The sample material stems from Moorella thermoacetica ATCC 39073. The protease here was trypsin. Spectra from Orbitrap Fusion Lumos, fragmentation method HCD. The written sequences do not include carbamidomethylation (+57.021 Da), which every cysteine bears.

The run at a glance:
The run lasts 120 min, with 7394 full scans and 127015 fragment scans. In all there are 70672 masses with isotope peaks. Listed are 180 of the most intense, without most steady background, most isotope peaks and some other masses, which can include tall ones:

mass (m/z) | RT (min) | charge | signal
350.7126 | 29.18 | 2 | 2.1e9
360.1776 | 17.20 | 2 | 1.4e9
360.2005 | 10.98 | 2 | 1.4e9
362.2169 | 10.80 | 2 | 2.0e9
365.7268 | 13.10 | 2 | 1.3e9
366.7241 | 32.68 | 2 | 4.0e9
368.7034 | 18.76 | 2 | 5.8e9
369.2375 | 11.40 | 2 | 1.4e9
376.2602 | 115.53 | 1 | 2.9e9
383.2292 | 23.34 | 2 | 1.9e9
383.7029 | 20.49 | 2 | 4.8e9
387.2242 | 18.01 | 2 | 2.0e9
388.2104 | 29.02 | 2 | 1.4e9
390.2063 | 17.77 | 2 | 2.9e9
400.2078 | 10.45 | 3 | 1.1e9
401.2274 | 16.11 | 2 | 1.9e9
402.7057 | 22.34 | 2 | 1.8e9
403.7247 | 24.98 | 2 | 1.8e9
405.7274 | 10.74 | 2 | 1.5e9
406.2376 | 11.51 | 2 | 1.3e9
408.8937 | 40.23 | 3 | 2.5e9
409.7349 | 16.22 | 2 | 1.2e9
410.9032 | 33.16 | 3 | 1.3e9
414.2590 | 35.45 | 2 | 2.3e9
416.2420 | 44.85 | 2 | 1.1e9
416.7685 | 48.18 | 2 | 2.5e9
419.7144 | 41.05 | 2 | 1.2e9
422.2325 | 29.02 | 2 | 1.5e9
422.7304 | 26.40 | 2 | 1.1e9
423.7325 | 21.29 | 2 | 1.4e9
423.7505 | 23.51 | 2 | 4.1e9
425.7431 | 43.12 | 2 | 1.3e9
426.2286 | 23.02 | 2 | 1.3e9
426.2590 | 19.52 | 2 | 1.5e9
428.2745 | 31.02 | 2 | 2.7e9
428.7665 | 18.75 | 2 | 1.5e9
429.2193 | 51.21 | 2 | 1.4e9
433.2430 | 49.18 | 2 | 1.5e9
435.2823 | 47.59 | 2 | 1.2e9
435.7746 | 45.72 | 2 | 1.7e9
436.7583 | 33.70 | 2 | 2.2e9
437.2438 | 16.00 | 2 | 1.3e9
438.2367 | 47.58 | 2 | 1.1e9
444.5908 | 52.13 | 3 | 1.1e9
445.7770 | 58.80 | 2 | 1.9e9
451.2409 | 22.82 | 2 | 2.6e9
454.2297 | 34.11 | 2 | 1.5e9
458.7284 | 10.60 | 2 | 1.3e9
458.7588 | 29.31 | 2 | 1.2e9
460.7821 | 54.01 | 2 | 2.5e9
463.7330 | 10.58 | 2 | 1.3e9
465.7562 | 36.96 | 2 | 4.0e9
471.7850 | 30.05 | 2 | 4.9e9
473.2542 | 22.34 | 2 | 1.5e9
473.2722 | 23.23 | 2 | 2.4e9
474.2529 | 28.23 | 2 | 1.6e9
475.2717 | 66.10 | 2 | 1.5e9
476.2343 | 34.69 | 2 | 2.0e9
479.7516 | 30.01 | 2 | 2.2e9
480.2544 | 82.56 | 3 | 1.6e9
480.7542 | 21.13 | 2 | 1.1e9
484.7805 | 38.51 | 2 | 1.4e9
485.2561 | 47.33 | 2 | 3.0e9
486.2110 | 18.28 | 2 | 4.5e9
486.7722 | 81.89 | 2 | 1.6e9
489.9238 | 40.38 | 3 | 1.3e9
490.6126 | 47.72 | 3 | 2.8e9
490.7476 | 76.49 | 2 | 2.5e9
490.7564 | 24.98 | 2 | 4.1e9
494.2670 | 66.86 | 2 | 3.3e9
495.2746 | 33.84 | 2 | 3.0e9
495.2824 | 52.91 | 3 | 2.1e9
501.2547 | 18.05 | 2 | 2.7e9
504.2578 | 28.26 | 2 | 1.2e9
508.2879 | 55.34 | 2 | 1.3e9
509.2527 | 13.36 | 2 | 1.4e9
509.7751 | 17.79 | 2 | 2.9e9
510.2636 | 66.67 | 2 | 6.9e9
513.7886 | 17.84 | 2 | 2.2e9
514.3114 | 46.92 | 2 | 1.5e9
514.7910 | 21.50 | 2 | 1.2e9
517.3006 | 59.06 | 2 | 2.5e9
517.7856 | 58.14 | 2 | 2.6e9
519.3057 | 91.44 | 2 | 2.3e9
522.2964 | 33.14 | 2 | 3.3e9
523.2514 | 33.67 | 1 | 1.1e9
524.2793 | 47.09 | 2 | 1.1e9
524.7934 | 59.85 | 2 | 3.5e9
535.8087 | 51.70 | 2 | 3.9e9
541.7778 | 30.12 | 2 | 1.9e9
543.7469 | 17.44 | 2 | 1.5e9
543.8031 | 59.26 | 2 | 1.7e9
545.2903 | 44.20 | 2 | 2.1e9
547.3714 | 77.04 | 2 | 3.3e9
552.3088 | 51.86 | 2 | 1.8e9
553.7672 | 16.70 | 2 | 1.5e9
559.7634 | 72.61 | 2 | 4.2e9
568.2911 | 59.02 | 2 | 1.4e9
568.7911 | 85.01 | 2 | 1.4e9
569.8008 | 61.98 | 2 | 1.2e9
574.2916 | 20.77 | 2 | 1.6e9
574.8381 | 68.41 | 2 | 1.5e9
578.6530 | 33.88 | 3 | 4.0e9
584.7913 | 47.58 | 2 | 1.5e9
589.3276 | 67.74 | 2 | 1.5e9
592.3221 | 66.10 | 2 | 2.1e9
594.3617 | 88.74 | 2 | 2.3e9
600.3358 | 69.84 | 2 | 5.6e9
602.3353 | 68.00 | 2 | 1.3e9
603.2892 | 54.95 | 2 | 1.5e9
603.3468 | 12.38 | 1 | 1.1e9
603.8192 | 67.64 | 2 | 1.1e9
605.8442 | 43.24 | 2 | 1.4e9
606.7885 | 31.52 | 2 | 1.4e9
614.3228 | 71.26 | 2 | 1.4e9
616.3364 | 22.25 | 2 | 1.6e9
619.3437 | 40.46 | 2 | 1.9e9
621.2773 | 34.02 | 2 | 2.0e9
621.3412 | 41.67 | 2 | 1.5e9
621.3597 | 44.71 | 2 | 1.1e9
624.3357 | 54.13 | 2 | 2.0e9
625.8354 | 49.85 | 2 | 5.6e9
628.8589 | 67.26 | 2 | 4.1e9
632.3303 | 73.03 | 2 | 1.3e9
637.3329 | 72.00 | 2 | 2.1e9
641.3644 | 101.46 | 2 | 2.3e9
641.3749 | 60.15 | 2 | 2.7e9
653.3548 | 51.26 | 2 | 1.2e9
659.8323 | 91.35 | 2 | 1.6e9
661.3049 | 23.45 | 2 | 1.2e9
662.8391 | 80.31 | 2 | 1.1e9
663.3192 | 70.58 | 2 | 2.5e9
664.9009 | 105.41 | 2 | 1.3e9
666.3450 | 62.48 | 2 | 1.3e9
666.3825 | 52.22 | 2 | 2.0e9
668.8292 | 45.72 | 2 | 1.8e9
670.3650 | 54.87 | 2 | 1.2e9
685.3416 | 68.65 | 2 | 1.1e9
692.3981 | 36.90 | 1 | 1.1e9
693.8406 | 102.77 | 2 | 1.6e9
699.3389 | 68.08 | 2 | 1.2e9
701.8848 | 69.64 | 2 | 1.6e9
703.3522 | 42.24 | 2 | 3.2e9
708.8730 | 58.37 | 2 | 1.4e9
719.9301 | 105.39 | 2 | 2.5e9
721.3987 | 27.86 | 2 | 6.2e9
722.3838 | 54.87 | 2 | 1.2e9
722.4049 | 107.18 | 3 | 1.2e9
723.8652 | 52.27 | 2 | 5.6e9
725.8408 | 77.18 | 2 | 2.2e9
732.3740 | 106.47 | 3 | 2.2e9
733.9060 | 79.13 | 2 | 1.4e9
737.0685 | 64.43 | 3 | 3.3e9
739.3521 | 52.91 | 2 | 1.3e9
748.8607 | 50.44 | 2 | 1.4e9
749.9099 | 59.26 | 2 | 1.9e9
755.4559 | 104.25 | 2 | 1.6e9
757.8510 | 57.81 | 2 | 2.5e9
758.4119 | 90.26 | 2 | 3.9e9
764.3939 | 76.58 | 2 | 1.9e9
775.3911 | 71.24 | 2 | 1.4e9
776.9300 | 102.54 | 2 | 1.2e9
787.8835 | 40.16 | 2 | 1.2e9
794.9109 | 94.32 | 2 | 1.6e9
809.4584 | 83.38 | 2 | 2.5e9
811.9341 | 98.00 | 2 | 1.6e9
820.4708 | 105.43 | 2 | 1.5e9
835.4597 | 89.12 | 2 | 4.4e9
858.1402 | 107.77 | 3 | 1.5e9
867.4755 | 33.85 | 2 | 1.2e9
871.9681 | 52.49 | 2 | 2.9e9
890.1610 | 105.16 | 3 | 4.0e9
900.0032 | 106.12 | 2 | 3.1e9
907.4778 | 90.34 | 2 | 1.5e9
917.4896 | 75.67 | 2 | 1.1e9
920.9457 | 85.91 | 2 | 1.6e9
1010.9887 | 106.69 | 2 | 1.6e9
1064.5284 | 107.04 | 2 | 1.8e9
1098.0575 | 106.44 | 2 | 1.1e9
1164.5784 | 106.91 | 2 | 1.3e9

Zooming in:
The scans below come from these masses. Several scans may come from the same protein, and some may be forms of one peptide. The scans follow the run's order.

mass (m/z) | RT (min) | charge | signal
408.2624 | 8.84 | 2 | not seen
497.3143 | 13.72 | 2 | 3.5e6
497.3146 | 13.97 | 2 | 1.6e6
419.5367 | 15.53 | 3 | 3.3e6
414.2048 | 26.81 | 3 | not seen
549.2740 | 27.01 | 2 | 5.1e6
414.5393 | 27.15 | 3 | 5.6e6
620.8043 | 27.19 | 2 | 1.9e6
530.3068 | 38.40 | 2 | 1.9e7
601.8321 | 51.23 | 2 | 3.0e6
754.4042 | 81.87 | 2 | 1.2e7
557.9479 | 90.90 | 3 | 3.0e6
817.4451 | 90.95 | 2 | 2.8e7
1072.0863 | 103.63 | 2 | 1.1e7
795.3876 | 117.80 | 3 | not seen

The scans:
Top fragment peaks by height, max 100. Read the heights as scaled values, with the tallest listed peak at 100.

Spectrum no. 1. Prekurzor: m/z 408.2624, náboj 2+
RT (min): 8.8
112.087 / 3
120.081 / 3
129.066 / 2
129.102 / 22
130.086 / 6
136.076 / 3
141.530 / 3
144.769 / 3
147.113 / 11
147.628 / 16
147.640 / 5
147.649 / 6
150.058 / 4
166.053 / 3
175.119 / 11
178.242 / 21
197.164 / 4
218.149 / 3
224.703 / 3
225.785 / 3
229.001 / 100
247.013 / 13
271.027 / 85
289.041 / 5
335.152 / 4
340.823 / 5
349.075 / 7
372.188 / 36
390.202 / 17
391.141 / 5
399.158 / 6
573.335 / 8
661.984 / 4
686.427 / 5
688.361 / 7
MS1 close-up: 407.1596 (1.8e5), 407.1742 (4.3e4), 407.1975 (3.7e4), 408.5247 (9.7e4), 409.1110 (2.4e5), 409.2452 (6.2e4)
Best match: KIGQVAAK with an M+1 precursor
How sure: 0.75
Runners-up: n/a
Ion assignments:
m/z 147.113: y1
m/z 218.149: y2
m/z 573.335: y6
m/z 686.427: y7
m/z 129.102: y1-H2O
m/z 130.086: y1-NH3

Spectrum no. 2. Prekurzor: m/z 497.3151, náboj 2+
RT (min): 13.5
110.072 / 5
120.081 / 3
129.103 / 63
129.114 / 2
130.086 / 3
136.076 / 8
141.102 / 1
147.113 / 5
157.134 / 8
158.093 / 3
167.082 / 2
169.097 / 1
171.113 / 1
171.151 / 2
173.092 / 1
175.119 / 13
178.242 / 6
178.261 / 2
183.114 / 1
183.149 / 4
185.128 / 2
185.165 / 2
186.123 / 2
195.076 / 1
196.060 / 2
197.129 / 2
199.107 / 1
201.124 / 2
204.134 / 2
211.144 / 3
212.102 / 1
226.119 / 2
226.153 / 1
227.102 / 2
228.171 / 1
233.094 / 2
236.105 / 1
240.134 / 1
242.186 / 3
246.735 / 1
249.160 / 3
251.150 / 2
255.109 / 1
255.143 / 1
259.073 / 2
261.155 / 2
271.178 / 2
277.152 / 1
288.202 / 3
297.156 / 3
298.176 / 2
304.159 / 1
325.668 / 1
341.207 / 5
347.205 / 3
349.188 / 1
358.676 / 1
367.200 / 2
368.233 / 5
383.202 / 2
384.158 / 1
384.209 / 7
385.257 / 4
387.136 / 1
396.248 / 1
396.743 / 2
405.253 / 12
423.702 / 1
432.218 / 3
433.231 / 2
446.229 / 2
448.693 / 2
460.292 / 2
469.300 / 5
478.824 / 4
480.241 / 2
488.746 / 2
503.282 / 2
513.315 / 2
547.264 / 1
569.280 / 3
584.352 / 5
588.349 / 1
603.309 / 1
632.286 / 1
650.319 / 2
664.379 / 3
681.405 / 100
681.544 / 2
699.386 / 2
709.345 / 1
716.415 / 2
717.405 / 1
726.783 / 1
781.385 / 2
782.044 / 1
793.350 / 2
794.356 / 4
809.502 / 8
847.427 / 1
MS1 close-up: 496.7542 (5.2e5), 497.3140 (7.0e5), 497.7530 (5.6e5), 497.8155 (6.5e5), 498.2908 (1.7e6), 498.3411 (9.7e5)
Best match: ALKPAQPLR
How sure: 0.99
Runners-up: n/a
Ion assignments:
m/z 175.119: y1
m/z 288.202: y2
m/z 385.257: y3
m/z 513.315: y4
m/z 584.352: y5
m/z 681.405: y6
m/z 341.207: y6++
m/z 809.502: y7
m/z 405.253: y7++
m/z 185.128: b2
m/z 158.093: y1-NH3
m/z 271.178: y2-NH3
m/z 368.233: y3-NH3
m/z 664.379: y6-NH3
m/z 396.743: y7-NH3++
m/z 197.129: b4-NH3++
m/z 157.134: a2
m/z 141.102: int PA-CO
m/z 169.097: int PA
m/z 183.149: int PL-CO
m/z 211.144: int PL
m/z 226.119: int QP
m/z 226.153: int KP
m/z 242.186: int LK
m/z 297.156: int PAQ
m/z 129.114: imm R

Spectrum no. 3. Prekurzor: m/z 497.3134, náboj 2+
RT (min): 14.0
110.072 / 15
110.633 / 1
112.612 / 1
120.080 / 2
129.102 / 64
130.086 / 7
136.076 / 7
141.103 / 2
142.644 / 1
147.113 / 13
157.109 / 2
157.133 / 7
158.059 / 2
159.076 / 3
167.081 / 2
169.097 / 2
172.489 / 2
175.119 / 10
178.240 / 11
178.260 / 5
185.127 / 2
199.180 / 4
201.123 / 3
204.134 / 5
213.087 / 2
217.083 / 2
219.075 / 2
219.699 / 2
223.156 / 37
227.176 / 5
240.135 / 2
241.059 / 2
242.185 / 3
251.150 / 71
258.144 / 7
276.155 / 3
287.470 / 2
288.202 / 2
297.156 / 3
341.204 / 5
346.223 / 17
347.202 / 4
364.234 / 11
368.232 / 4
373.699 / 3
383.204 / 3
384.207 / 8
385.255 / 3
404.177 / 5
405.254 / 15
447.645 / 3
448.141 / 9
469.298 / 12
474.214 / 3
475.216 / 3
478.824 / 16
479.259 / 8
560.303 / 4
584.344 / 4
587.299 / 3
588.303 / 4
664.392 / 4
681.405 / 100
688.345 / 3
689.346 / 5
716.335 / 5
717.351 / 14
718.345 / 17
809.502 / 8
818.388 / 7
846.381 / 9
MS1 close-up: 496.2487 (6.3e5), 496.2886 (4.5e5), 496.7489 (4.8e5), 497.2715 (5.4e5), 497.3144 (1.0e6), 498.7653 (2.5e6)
Same precursor as scan 2 and at about the same time. The peaks in common include that scan's y1, y2, y3, y5, y6, y6++, y7 and y7++.
Best match: ALKPAQPLR
How sure: 0.98
Runners-up: n/a
Ion assignments:
m/z 175.119: y1
m/z 288.202: y2
m/z 385.255: y3
m/z 584.344: y5
m/z 681.405: y6
m/z 341.204: y6++
m/z 809.502: y7
m/z 405.254: y7++
m/z 185.127: b2
m/z 157.109: y1-H2O
m/z 368.232: y3-NH3
m/z 157.133: a2
m/z 297.156: int PAQ

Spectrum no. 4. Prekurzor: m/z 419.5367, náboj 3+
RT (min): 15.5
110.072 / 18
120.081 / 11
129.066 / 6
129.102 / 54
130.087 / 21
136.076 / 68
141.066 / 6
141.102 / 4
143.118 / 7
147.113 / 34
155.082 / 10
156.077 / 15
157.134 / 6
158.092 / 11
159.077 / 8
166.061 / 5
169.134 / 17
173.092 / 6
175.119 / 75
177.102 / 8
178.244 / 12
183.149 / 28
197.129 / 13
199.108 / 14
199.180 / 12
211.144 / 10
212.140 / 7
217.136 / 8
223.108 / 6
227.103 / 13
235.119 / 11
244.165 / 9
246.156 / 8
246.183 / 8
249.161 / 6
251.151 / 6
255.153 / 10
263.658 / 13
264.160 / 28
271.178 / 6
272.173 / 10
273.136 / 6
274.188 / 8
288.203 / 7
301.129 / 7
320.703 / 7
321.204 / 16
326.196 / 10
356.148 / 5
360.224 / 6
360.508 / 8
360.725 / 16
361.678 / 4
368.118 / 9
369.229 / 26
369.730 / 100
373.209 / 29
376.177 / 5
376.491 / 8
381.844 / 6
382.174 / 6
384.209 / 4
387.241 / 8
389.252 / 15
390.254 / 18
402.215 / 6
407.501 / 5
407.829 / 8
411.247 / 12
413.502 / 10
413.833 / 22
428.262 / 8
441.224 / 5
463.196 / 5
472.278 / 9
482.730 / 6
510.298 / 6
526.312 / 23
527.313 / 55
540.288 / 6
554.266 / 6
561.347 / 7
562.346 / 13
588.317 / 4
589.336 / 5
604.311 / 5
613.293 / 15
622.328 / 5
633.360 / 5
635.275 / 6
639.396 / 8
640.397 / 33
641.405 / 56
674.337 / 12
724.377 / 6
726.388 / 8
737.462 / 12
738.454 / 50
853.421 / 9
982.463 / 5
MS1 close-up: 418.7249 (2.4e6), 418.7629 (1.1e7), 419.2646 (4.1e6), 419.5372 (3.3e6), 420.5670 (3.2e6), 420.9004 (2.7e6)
Best match: LPEEM[+15.9949]TEHVR
How sure: 0.90
Runners-up: n/a
Ion assignments:
m/z 175.119: y1
m/z 274.188: y2
m/z 411.247: y3
m/z 540.288: y4
m/z 381.844: y9+++
m/z 211.144: b2
m/z 158.092: y1-NH3
m/z 724.377: y6-CH4SO
m/z 853.421: y7-CH4SO
m/z 982.463: y8-CH4SO
m/z 183.149: a2
m/z 110.072: imm H
m/z 382.174: y9+++ iso1

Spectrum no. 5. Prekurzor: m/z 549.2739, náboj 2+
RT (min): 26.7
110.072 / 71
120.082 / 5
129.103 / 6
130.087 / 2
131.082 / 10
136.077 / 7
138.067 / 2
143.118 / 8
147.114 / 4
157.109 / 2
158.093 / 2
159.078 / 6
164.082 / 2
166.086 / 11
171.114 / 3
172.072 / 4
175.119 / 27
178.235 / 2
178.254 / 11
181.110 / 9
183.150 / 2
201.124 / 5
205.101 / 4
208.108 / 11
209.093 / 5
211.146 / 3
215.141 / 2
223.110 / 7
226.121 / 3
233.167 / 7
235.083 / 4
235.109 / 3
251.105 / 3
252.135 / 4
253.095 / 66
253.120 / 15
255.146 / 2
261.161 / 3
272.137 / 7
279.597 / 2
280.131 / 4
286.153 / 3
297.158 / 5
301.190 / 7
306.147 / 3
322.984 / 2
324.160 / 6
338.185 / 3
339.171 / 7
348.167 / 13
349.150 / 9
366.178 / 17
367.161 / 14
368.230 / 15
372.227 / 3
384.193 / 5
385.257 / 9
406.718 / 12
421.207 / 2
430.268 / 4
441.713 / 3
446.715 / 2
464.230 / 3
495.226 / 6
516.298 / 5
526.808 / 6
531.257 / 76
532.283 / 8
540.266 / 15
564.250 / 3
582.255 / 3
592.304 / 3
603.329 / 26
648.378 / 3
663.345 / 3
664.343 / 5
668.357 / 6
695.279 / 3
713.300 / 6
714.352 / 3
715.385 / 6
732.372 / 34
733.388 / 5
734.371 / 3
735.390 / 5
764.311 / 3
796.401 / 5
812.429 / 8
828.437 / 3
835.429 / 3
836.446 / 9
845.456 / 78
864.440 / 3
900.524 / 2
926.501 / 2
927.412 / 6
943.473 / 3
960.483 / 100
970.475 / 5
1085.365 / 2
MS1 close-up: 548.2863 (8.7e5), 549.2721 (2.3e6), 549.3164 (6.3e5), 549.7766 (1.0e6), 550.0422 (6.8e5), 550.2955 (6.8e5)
Best match: HDIESMPIR
How sure: 0.99
Runners-up: n/a
Ion assignments:
m/z 175.119: y1
m/z 385.257: y3
m/z 516.298: y4
m/z 603.329: y5
m/z 732.372: y6
m/z 845.456: y7
m/z 960.483: y8
m/z 253.095: b2
m/z 366.178: b3
m/z 495.226: b4
m/z 582.255: b5
m/z 713.300: b6
m/z 157.109: y1-H2O
m/z 158.093: y1-NH3
m/z 368.230: y3-NH3
m/z 828.437: y7-NH3
m/z 235.083: b2-H2O
m/z 348.167: b3-H2O
m/z 695.279: b6-H2O
m/z 338.185: a3
m/z 540.266: p-H2O++
m/z 183.150: int PI-CO
m/z 211.146: int PI
m/z 110.072: imm H

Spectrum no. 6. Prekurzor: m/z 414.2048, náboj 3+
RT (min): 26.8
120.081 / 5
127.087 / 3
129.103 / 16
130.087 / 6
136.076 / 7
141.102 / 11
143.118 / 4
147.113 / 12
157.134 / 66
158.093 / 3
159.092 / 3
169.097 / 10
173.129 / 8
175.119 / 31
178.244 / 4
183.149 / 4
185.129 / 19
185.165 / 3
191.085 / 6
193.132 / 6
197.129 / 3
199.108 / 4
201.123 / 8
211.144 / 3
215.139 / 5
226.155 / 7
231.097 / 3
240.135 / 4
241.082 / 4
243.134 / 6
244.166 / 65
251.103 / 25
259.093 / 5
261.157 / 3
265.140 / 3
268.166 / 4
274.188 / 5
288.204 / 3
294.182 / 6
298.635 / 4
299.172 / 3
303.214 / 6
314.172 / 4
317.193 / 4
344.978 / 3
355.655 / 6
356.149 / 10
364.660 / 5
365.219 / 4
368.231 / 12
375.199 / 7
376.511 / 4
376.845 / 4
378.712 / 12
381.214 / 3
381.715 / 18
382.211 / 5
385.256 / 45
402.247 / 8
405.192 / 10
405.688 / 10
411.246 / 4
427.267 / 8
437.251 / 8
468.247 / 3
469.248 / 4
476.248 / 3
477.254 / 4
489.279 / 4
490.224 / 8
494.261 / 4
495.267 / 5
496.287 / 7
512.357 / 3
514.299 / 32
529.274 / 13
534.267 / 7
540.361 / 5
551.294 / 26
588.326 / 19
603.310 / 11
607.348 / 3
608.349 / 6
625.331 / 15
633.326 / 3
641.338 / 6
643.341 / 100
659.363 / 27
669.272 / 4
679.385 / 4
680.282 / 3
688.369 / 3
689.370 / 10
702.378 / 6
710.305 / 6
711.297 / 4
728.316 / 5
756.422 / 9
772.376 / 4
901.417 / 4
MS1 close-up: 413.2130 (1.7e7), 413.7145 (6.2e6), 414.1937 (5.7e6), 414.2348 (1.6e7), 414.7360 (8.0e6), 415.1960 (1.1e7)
Relative to scan 4, the neutral mass is about 16.00 Da lighter. Shared peaks include scan 4's b2, y1, y2 and y3. Shifted by that mass, divided by the ion's charge: that scan's y9+++ to 376.511.
Best match: LPEEMTEHVR
How sure: 0.90
Runners-up: n/a
Ion assignments:
m/z 175.119: y1
m/z 274.188: y2
m/z 411.246: y3
m/z 641.338: y5
m/z 772.376: y6
m/z 901.417: y7
m/z 376.511: y9+++
m/z 211.144: b2
m/z 158.093: y1-NH3
m/z 193.132: b2-H2O
m/z 183.149: a2
m/z 376.845: y9+++ iso1
Probably mixed in: ALEEPLR (2+, m/z 414.23): b2 185.129, y2 288.204, b3 314.172, y3 385.256, y4 514.299, y5 643.341, y6 756.422

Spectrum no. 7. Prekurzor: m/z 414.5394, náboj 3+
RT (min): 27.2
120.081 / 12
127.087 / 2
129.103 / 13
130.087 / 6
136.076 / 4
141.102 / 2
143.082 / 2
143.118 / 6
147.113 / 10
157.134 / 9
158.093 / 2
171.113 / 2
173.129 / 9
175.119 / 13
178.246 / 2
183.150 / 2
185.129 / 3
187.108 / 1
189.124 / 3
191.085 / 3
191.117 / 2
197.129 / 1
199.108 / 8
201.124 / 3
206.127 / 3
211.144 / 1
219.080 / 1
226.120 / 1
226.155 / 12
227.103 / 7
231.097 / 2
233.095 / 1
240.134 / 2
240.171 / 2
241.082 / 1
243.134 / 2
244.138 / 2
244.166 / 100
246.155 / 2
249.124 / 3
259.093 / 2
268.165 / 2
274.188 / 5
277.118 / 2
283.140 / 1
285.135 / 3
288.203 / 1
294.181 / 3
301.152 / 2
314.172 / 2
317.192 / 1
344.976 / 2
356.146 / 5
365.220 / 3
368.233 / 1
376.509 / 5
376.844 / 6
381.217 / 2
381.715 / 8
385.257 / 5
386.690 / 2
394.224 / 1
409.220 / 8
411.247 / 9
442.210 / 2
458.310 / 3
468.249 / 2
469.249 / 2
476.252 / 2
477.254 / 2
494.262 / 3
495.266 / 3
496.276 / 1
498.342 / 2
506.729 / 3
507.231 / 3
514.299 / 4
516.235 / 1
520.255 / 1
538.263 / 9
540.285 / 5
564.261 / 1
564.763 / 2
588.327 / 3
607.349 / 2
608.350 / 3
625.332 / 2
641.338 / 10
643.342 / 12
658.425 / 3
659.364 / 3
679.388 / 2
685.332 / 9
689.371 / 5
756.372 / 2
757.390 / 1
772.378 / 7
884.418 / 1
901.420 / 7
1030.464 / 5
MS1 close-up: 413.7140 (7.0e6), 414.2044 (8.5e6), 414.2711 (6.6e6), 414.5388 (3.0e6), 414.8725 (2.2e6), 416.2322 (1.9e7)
Best match: LPEEMTEHVR with an M+1 precursor
How sure: 0.99
Runners-up: n/a
Ion assignments:
m/z 175.119: y1
m/z 274.188: y2
m/z 411.247: y3
m/z 206.127: y3++
m/z 540.285: y4
m/z 641.338: y5
m/z 772.378: y6
m/z 386.690: y6++
m/z 901.420: y7
m/z 1030.464: y8
m/z 564.261: y9++
m/z 376.509: y9+++
m/z 211.144: b2
m/z 158.093: y1-NH3
m/z 394.224: y3-NH3
m/z 442.210: y7-H2O++
m/z 506.729: y8-H2O++
m/z 183.150: a2
m/z 376.844: y9+++ iso1
m/z 507.231: y8-H2O++ iso1
m/z 564.763: y9++ iso1

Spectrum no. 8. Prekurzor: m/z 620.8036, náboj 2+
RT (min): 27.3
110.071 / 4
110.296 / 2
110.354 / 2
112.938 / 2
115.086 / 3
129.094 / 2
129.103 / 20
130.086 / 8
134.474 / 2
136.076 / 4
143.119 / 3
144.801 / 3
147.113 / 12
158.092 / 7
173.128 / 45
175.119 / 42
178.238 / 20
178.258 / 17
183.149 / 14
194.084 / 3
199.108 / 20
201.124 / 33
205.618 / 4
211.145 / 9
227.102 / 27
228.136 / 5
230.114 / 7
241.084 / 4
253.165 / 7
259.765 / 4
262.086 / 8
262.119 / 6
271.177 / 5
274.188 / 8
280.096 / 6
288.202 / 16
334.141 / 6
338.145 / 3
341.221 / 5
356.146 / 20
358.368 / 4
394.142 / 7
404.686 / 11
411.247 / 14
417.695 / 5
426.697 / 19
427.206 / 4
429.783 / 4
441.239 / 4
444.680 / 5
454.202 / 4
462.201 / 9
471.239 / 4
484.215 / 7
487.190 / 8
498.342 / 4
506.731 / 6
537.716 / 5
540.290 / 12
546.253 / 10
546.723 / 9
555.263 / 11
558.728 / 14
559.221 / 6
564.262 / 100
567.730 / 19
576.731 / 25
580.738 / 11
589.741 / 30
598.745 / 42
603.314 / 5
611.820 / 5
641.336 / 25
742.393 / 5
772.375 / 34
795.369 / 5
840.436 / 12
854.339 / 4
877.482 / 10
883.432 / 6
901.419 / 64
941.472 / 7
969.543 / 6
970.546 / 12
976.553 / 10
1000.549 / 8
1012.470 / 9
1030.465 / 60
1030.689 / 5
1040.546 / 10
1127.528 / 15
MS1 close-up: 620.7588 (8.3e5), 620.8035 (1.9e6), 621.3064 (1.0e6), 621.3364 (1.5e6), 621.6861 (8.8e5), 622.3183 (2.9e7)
Same neutral mass as scan 6, at another charge and at about the same time. Shared peaks include scan 6's b2, y1, y2, y3, y5, y6 and y7.
Best match: LPEEMTEHVR
How sure: 0.99
Runners-up: n/a
Ion assignments:
m/z 175.119: y1
m/z 274.188: y2
m/z 411.247: y3
m/z 540.290: y4
m/z 641.336: y5
m/z 772.375: y6
m/z 901.419: y7
m/z 1030.465: y8
m/z 1127.528: y9
m/z 564.262: y9++
m/z 211.145: b2
m/z 484.215: b8++
m/z 158.092: y1-NH3
m/z 506.731: y8-H2O++
m/z 555.263: y9-H2O++
m/z 183.149: a2
m/z 356.146: int PEE
m/z 487.190: int PEEM
m/z 110.071: imm H

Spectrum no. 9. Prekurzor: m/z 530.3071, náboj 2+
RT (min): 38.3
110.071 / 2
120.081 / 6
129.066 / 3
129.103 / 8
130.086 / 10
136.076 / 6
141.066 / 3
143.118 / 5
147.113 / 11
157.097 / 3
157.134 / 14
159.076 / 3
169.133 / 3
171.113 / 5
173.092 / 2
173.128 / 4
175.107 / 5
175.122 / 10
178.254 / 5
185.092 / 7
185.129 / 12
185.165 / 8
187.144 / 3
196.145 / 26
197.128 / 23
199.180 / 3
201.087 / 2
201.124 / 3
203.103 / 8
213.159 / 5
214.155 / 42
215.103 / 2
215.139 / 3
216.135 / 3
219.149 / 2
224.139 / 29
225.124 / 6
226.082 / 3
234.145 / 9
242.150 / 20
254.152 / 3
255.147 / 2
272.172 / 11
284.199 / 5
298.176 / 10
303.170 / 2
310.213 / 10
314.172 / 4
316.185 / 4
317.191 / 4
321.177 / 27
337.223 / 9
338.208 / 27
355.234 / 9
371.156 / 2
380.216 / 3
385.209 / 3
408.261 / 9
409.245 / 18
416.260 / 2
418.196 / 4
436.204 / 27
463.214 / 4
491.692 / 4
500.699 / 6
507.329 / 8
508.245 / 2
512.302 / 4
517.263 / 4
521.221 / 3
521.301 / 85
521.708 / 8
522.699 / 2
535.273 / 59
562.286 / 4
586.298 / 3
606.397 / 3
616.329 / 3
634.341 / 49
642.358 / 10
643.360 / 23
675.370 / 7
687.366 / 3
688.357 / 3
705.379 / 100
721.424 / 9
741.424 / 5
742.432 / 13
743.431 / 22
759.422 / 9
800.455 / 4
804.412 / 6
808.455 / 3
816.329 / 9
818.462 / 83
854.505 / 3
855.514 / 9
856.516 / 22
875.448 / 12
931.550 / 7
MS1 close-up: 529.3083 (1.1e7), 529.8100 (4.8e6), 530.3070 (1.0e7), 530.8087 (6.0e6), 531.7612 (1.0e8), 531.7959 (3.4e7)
Best match: QLIAVVDSSK
How sure: 0.99
Runners-up: n/a
Ion assignments:
m/z 147.113: y1
m/z 234.145: y2
m/z 321.177: y3
m/z 436.204: y4
m/z 535.273: y5
m/z 634.341: y6
m/z 705.379: y7
m/z 818.462: y8
m/z 931.550: y9
m/z 242.150: b2
m/z 355.234: b3
m/z 129.103: y1-H2O
m/z 130.086: y1-NH3
m/z 216.135: y2-H2O
m/z 303.170: y3-H2O
m/z 418.196: y4-H2O
m/z 517.263: y5-H2O
m/z 616.329: y6-H2O
m/z 687.366: y7-H2O
m/z 688.357: y7-NH3
m/z 800.455: y8-H2O
m/z 224.139: b2-H2O
m/z 225.124: b2-NH3
m/z 337.223: b3-H2O
m/z 338.208: b3-NH3
m/z 408.261: b4-H2O
m/z 409.245: b4-NH3
m/z 507.329: b5-H2O
m/z 606.397: b6-H2O
m/z 721.424: b7-H2O
m/z 808.455: b8-H2O
m/z 214.155: a2
m/z 521.301: p-H2O++
m/z 143.118: int AV-CO
m/z 171.113: int AV
m/z 215.103: int VD
m/z 284.199: int IAV
m/z 314.172: int VVD
Probably mixed in: ALAELVNDSK (2+, m/z 530.29): b2 185.129, b4 385.209, y4 463.214, y5 562.286, y6 675.370, y7 804.412, y8 875.448

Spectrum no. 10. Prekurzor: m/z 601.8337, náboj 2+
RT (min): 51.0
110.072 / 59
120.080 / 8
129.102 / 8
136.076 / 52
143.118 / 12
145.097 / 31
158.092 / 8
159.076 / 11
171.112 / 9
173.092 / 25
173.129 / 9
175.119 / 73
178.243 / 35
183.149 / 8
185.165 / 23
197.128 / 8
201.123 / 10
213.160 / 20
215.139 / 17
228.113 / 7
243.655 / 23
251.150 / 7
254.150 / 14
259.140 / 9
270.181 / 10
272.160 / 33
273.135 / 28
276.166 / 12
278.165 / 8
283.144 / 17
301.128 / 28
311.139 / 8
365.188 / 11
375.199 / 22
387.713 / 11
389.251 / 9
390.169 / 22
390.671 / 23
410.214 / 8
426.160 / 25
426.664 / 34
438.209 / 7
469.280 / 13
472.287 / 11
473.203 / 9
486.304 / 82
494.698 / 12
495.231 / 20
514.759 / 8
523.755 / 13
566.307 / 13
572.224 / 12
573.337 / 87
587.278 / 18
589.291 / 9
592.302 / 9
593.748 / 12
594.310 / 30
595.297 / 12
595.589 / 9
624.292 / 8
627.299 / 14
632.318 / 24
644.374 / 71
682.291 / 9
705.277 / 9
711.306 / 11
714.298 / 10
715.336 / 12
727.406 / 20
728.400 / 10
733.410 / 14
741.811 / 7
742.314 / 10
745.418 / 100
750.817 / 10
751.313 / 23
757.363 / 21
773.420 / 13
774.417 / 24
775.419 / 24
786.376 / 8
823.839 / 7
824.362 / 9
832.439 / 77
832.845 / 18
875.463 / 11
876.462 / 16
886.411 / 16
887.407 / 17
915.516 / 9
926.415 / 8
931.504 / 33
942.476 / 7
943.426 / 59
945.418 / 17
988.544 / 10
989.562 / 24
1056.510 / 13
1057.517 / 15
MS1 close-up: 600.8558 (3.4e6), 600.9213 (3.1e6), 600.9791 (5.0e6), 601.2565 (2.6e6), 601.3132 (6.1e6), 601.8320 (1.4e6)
Best match: TGLVSICPVTR
How sure: 0.99
Runners-up: n/a
Ion assignments:
m/z 175.119: y1
m/z 276.166: y2
m/z 472.287: y4
m/z 632.318: y5
m/z 832.439: y7
m/z 931.504: y8
m/z 159.076: b2
m/z 272.160: b3
m/z 158.092: y1-NH3
m/z 259.140: y2-NH3
m/z 254.150: b3-H2O
Probably mixed in: TAGAHGVYEGLTASPLTR (3+, m/z 600.98): b2 173.092, y3 389.251, b5 438.209, y4 486.304, b6 495.231, y5 573.337, y6 644.374, y7 745.418, b8 757.363, b9 886.411, b10 943.426, b11 1056.510

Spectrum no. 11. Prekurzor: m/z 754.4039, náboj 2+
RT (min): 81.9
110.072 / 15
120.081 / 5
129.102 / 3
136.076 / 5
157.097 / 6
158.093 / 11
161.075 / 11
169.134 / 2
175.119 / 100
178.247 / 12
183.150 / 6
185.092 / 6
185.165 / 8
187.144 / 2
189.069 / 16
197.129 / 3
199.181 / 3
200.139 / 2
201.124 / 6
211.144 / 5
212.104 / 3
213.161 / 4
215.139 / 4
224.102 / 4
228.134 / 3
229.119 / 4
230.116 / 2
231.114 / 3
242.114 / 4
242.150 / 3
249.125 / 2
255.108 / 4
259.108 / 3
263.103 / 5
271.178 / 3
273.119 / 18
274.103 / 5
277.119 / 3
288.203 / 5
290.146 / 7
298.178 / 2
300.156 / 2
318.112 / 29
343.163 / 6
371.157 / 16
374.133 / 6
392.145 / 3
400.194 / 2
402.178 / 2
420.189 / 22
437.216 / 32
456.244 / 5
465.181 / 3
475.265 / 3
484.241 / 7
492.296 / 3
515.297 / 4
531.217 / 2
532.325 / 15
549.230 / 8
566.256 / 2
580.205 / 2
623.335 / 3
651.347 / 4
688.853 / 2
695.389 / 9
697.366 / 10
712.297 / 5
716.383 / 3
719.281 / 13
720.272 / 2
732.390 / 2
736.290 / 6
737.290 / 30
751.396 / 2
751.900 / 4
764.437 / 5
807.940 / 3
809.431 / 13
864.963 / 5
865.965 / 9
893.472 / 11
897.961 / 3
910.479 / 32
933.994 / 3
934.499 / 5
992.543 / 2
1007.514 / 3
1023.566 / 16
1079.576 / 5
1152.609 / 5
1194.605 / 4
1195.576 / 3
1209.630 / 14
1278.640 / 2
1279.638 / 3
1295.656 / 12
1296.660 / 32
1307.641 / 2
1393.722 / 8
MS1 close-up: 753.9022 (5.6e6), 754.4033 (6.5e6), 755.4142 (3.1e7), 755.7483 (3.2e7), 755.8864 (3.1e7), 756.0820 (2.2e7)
Best match: VITDSVEIAYELR
How sure: 0.99
Runners-up: n/a
Ion assignments:
m/z 175.119: y1
m/z 288.203: y2
m/z 651.347: y5
m/z 764.437: y6
m/z 893.472: y7
m/z 992.543: y8
m/z 1079.576: y9
m/z 1194.605: y10
m/z 1295.656: y11
m/z 213.161: b2
m/z 158.093: y1-NH3
m/z 271.178: y2-NH3
m/z 1278.640: y11-NH3
m/z 910.479: b9-H2O
m/z 185.165: a2
m/z 136.076: imm Y
m/z 1279.638: y11-NH3 iso1
Probably mixed in: IPSGEITNYPFLR (2+, m/z 753.90): b2 211.144, b3 298.178, b5 484.241, y4 532.325, y5 695.389, y6 809.431, y8 1023.566, y9 1152.609, y10 1209.630, y11 1296.660, y12 1393.722

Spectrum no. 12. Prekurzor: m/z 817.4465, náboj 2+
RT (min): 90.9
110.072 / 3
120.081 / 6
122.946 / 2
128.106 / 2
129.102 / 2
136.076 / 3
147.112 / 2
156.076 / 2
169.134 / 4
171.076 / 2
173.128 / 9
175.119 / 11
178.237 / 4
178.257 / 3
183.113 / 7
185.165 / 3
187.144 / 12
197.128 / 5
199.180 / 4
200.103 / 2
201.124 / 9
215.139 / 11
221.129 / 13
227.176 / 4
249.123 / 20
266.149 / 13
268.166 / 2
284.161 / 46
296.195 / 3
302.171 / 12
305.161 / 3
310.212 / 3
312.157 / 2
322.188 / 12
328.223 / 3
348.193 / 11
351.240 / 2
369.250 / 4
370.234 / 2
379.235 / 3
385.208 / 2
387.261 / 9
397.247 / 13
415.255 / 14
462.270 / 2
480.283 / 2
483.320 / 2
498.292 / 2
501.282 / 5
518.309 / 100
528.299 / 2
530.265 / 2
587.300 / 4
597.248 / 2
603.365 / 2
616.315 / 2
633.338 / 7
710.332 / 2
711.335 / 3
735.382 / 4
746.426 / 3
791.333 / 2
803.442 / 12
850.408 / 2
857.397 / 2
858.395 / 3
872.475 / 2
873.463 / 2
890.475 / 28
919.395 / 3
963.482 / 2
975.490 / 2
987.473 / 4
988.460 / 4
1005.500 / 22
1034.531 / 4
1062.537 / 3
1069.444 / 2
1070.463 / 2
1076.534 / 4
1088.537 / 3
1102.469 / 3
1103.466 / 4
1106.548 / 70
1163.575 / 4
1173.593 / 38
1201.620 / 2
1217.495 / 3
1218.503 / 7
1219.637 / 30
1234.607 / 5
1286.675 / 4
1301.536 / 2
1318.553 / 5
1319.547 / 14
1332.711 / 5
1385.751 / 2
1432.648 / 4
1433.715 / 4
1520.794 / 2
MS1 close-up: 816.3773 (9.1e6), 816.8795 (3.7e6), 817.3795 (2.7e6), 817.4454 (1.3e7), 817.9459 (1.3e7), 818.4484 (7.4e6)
Best match: ISTLITDSGIDPVFR
How sure: 0.99
Runners-up: n/a
Ion assignments:
m/z 175.119: y1
m/z 322.188: y2
m/z 518.309: y4
m/z 633.338: y5
m/z 746.426: y6
m/z 803.442: y7
m/z 890.475: y8
m/z 1005.500: y9
m/z 1106.548: y10
m/z 1219.637: y11
m/z 1332.711: y12
m/z 1520.794: y14
m/z 201.124: b2
m/z 302.171: b3
m/z 415.255: b4
m/z 305.161: y2-NH3
m/z 501.282: y4-NH3
m/z 616.315: y5-NH3
m/z 1088.537: y10-H2O
m/z 1201.620: y11-H2O
m/z 183.113: b2-H2O
m/z 284.161: b3-H2O
m/z 397.247: b4-H2O
m/z 173.128: a2
m/z 387.261: a4
m/z 169.134: int PV-CO
m/z 187.144: int TL-CO
m/z 197.128: int PV
m/z 199.180: int LI-CO
m/z 215.139: int TL
m/z 227.176: int LI
m/z 310.212: int TLI-H2O
m/z 312.157: int DPV
m/z 328.223: int TLI
m/z 120.081: imm F
Probably mixed in: TFVIPTNEELMIAR (2+, m/z 817.44): b2 249.123, b3 348.193, y5 603.365, y8 975.490, y10 1173.593, y11 1286.675, y12 1385.751

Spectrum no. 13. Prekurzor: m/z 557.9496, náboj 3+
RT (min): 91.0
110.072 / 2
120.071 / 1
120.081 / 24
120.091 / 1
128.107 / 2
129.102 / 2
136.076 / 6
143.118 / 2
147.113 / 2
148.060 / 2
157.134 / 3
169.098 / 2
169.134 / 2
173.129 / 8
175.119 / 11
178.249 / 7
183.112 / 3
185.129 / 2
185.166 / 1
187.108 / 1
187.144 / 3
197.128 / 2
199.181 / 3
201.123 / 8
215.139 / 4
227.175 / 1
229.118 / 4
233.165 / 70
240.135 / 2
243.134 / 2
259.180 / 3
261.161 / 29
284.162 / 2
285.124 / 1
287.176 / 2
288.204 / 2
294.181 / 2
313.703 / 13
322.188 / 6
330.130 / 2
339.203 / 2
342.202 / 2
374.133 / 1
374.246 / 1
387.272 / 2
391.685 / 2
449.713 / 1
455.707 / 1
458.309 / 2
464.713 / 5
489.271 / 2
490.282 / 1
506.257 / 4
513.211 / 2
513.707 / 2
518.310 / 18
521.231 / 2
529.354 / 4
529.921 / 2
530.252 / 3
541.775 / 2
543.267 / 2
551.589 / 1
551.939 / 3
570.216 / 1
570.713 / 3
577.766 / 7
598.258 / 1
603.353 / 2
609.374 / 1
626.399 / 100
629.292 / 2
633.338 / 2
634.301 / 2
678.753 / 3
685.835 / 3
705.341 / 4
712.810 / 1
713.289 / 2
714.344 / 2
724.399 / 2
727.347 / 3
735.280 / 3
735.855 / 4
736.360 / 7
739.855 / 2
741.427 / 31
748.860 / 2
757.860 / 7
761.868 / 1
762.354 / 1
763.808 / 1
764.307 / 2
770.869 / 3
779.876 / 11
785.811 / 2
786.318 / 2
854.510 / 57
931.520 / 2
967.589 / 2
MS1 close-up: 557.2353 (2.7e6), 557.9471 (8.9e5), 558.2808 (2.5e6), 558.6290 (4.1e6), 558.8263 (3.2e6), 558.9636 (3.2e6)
Compared with scan 12, this peptide measures about 37.95 Da heavier. Recurring here: scan 12's b2, y1, y2, y4 and y5.
Best match: ISTLITDSGIDPVFR, carrying a potassium ion in place of a proton (+37.956 Da) at an undetermined site
How sure: 0.90
Runners-up: n/a
Ion assignments:
m/z 175.119: y1
m/z 322.188: y2
m/z 518.310: y4
m/z 633.338: y5
m/z 629.292: y11++
m/z 685.835: y12++
m/z 736.360: y13++
m/z 779.876: y14++
m/z 201.123: b2
m/z 727.347: y13-H2O++
m/z 770.869: y14-H2O++
m/z 183.112: b2-H2O
m/z 284.162: b3-H2O
m/z 173.129: a2
m/z 551.939: p-H2O+++
m/z 120.081: imm F

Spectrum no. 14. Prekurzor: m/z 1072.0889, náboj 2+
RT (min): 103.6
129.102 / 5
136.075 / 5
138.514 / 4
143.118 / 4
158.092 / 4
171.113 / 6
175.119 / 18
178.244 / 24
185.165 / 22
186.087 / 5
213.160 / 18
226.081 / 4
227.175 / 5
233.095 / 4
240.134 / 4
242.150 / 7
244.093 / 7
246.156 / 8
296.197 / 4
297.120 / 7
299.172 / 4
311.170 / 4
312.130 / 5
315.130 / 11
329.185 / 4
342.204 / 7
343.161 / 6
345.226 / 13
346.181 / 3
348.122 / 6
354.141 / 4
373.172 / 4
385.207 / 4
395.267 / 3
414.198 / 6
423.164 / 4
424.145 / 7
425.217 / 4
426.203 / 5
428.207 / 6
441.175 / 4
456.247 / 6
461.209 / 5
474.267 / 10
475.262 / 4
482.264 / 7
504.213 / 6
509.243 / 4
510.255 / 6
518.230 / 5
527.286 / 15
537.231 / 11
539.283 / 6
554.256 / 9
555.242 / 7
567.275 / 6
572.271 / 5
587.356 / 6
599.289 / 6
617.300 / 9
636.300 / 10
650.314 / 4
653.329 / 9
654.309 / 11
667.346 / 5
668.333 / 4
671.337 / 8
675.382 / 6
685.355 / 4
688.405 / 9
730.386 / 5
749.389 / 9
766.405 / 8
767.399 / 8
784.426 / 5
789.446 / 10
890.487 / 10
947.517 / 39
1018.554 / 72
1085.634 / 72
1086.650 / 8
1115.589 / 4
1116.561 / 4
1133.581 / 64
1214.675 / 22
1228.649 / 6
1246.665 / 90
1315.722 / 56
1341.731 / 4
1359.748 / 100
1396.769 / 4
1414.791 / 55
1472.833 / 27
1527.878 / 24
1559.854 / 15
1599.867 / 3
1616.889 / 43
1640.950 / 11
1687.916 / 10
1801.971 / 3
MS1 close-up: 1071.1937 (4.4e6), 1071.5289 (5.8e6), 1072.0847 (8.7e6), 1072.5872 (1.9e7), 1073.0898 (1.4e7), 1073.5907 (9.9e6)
Best match: LVENAGSIILDAGTTTLEVAR
How sure: 0.99
Runners-up: n/a
Ion assignments:
m/z 175.119: y1
m/z 246.156: y2
m/z 345.226: y3
m/z 474.267: y4
m/z 587.356: y5
m/z 688.405: y6
m/z 789.446: y7
m/z 890.487: y8
m/z 947.517: y9
m/z 1018.554: y10
m/z 1133.581: y11
m/z 1246.665: y12
m/z 1359.748: y13
m/z 1472.833: y14
m/z 1559.854: y15
m/z 1616.889: y16
m/z 1687.916: y17
m/z 1801.971: y18
m/z 213.160: b2
m/z 342.204: b3
m/z 456.247: b4
m/z 527.286: b5
m/z 671.337: b7
m/z 784.426: b8
m/z 158.092: y1-NH3
m/z 1116.561: y11-NH3
m/z 1228.649: y12-H2O
m/z 1341.731: y13-H2O
m/z 1599.867: y16-NH3
m/z 510.255: b5-NH3
m/z 567.275: b6-NH3
m/z 653.329: b7-H2O
m/z 654.309: b7-NH3
m/z 766.405: b8-H2O
m/z 767.399: b8-NH3
m/z 185.165: a2
m/z 143.118: int VA-CO
m/z 171.113: int VA
m/z 186.087: int NA
m/z 226.081: int EN-H2O
m/z 227.175: int II
m/z 244.093: int EN
m/z 297.120: int ENA-H2O
m/z 315.130: int ENA
m/z 329.185: int AGSI
m/z 343.161: int VEN
m/z 414.198: int VENA

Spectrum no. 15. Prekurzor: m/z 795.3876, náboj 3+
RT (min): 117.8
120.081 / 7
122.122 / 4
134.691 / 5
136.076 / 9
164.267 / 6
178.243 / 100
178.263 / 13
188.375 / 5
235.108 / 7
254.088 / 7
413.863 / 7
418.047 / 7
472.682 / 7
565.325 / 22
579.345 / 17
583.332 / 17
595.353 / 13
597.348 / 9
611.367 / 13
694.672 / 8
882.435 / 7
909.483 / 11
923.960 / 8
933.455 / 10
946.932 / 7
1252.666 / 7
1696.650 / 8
Best match: no reliable match

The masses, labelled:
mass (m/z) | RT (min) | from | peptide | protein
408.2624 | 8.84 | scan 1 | KIGQVAAK with an M+1 precursor (uncertain) | Transcriptional regulator, DeoR family (Q2RL81), if the peptide is right
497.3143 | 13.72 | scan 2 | ALKPAQPLR | Transcriptional regulator, DeoR family (Q2RL81)
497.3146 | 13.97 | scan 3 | ALKPAQPLR | Transcriptional regulator, DeoR family (Q2RL81)
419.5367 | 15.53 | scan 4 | LPEEM[+15.9949]TEHVR | Transcriptional regulator, DeoR family (Q2RL81)
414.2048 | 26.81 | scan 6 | LPEEMTEHVR | Transcriptional regulator, DeoR family (Q2RL81)
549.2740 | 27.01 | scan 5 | HDIESMPIR | Transcriptional regulator, DeoR family (Q2RL81)
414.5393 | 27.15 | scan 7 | LPEEMTEHVR with an M+1 precursor | Transcriptional regulator, DeoR family (Q2RL81)
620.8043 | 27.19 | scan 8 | LPEEMTEHVR | Transcriptional regulator, DeoR family (Q2RL81)
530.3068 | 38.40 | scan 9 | QLIAVVDSSK | Transcriptional regulator, DeoR family (Q2RL81)
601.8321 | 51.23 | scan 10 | TGLVSICPVTR | Transcriptional regulator, DeoR family (Q2RL81)
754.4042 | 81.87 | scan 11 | VITDSVEIAYELR | Transcriptional regulator, DeoR family (Q2RL81)
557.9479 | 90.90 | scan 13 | ISTLITDSGIDPVFR with a potassium ion in place of a proton (+37.956 Da); the site is not settled | Transcriptional regulator, DeoR family (Q2RL81)
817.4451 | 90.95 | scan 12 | ISTLITDSGIDPVFR | Transcriptional regulator, DeoR family (Q2RL81)
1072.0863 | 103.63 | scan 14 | LVENAGSIILDAGTTTLEVAR | Transcriptional regulator, DeoR family (Q2RL81)
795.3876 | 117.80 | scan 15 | unknown | -

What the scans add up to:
- Scans 2, 3, 4, 5, 6, 7, 8, 9, 10, 11, 12, 13 and 14: 8 peptides of Transcriptional regulator, DeoR family (Moth_0478, Q2RL81). These scans cover residues 62-71, 89-131, 185-193, 202-211 and 215-240 of its 254 residues. Scan 1 may belong here too.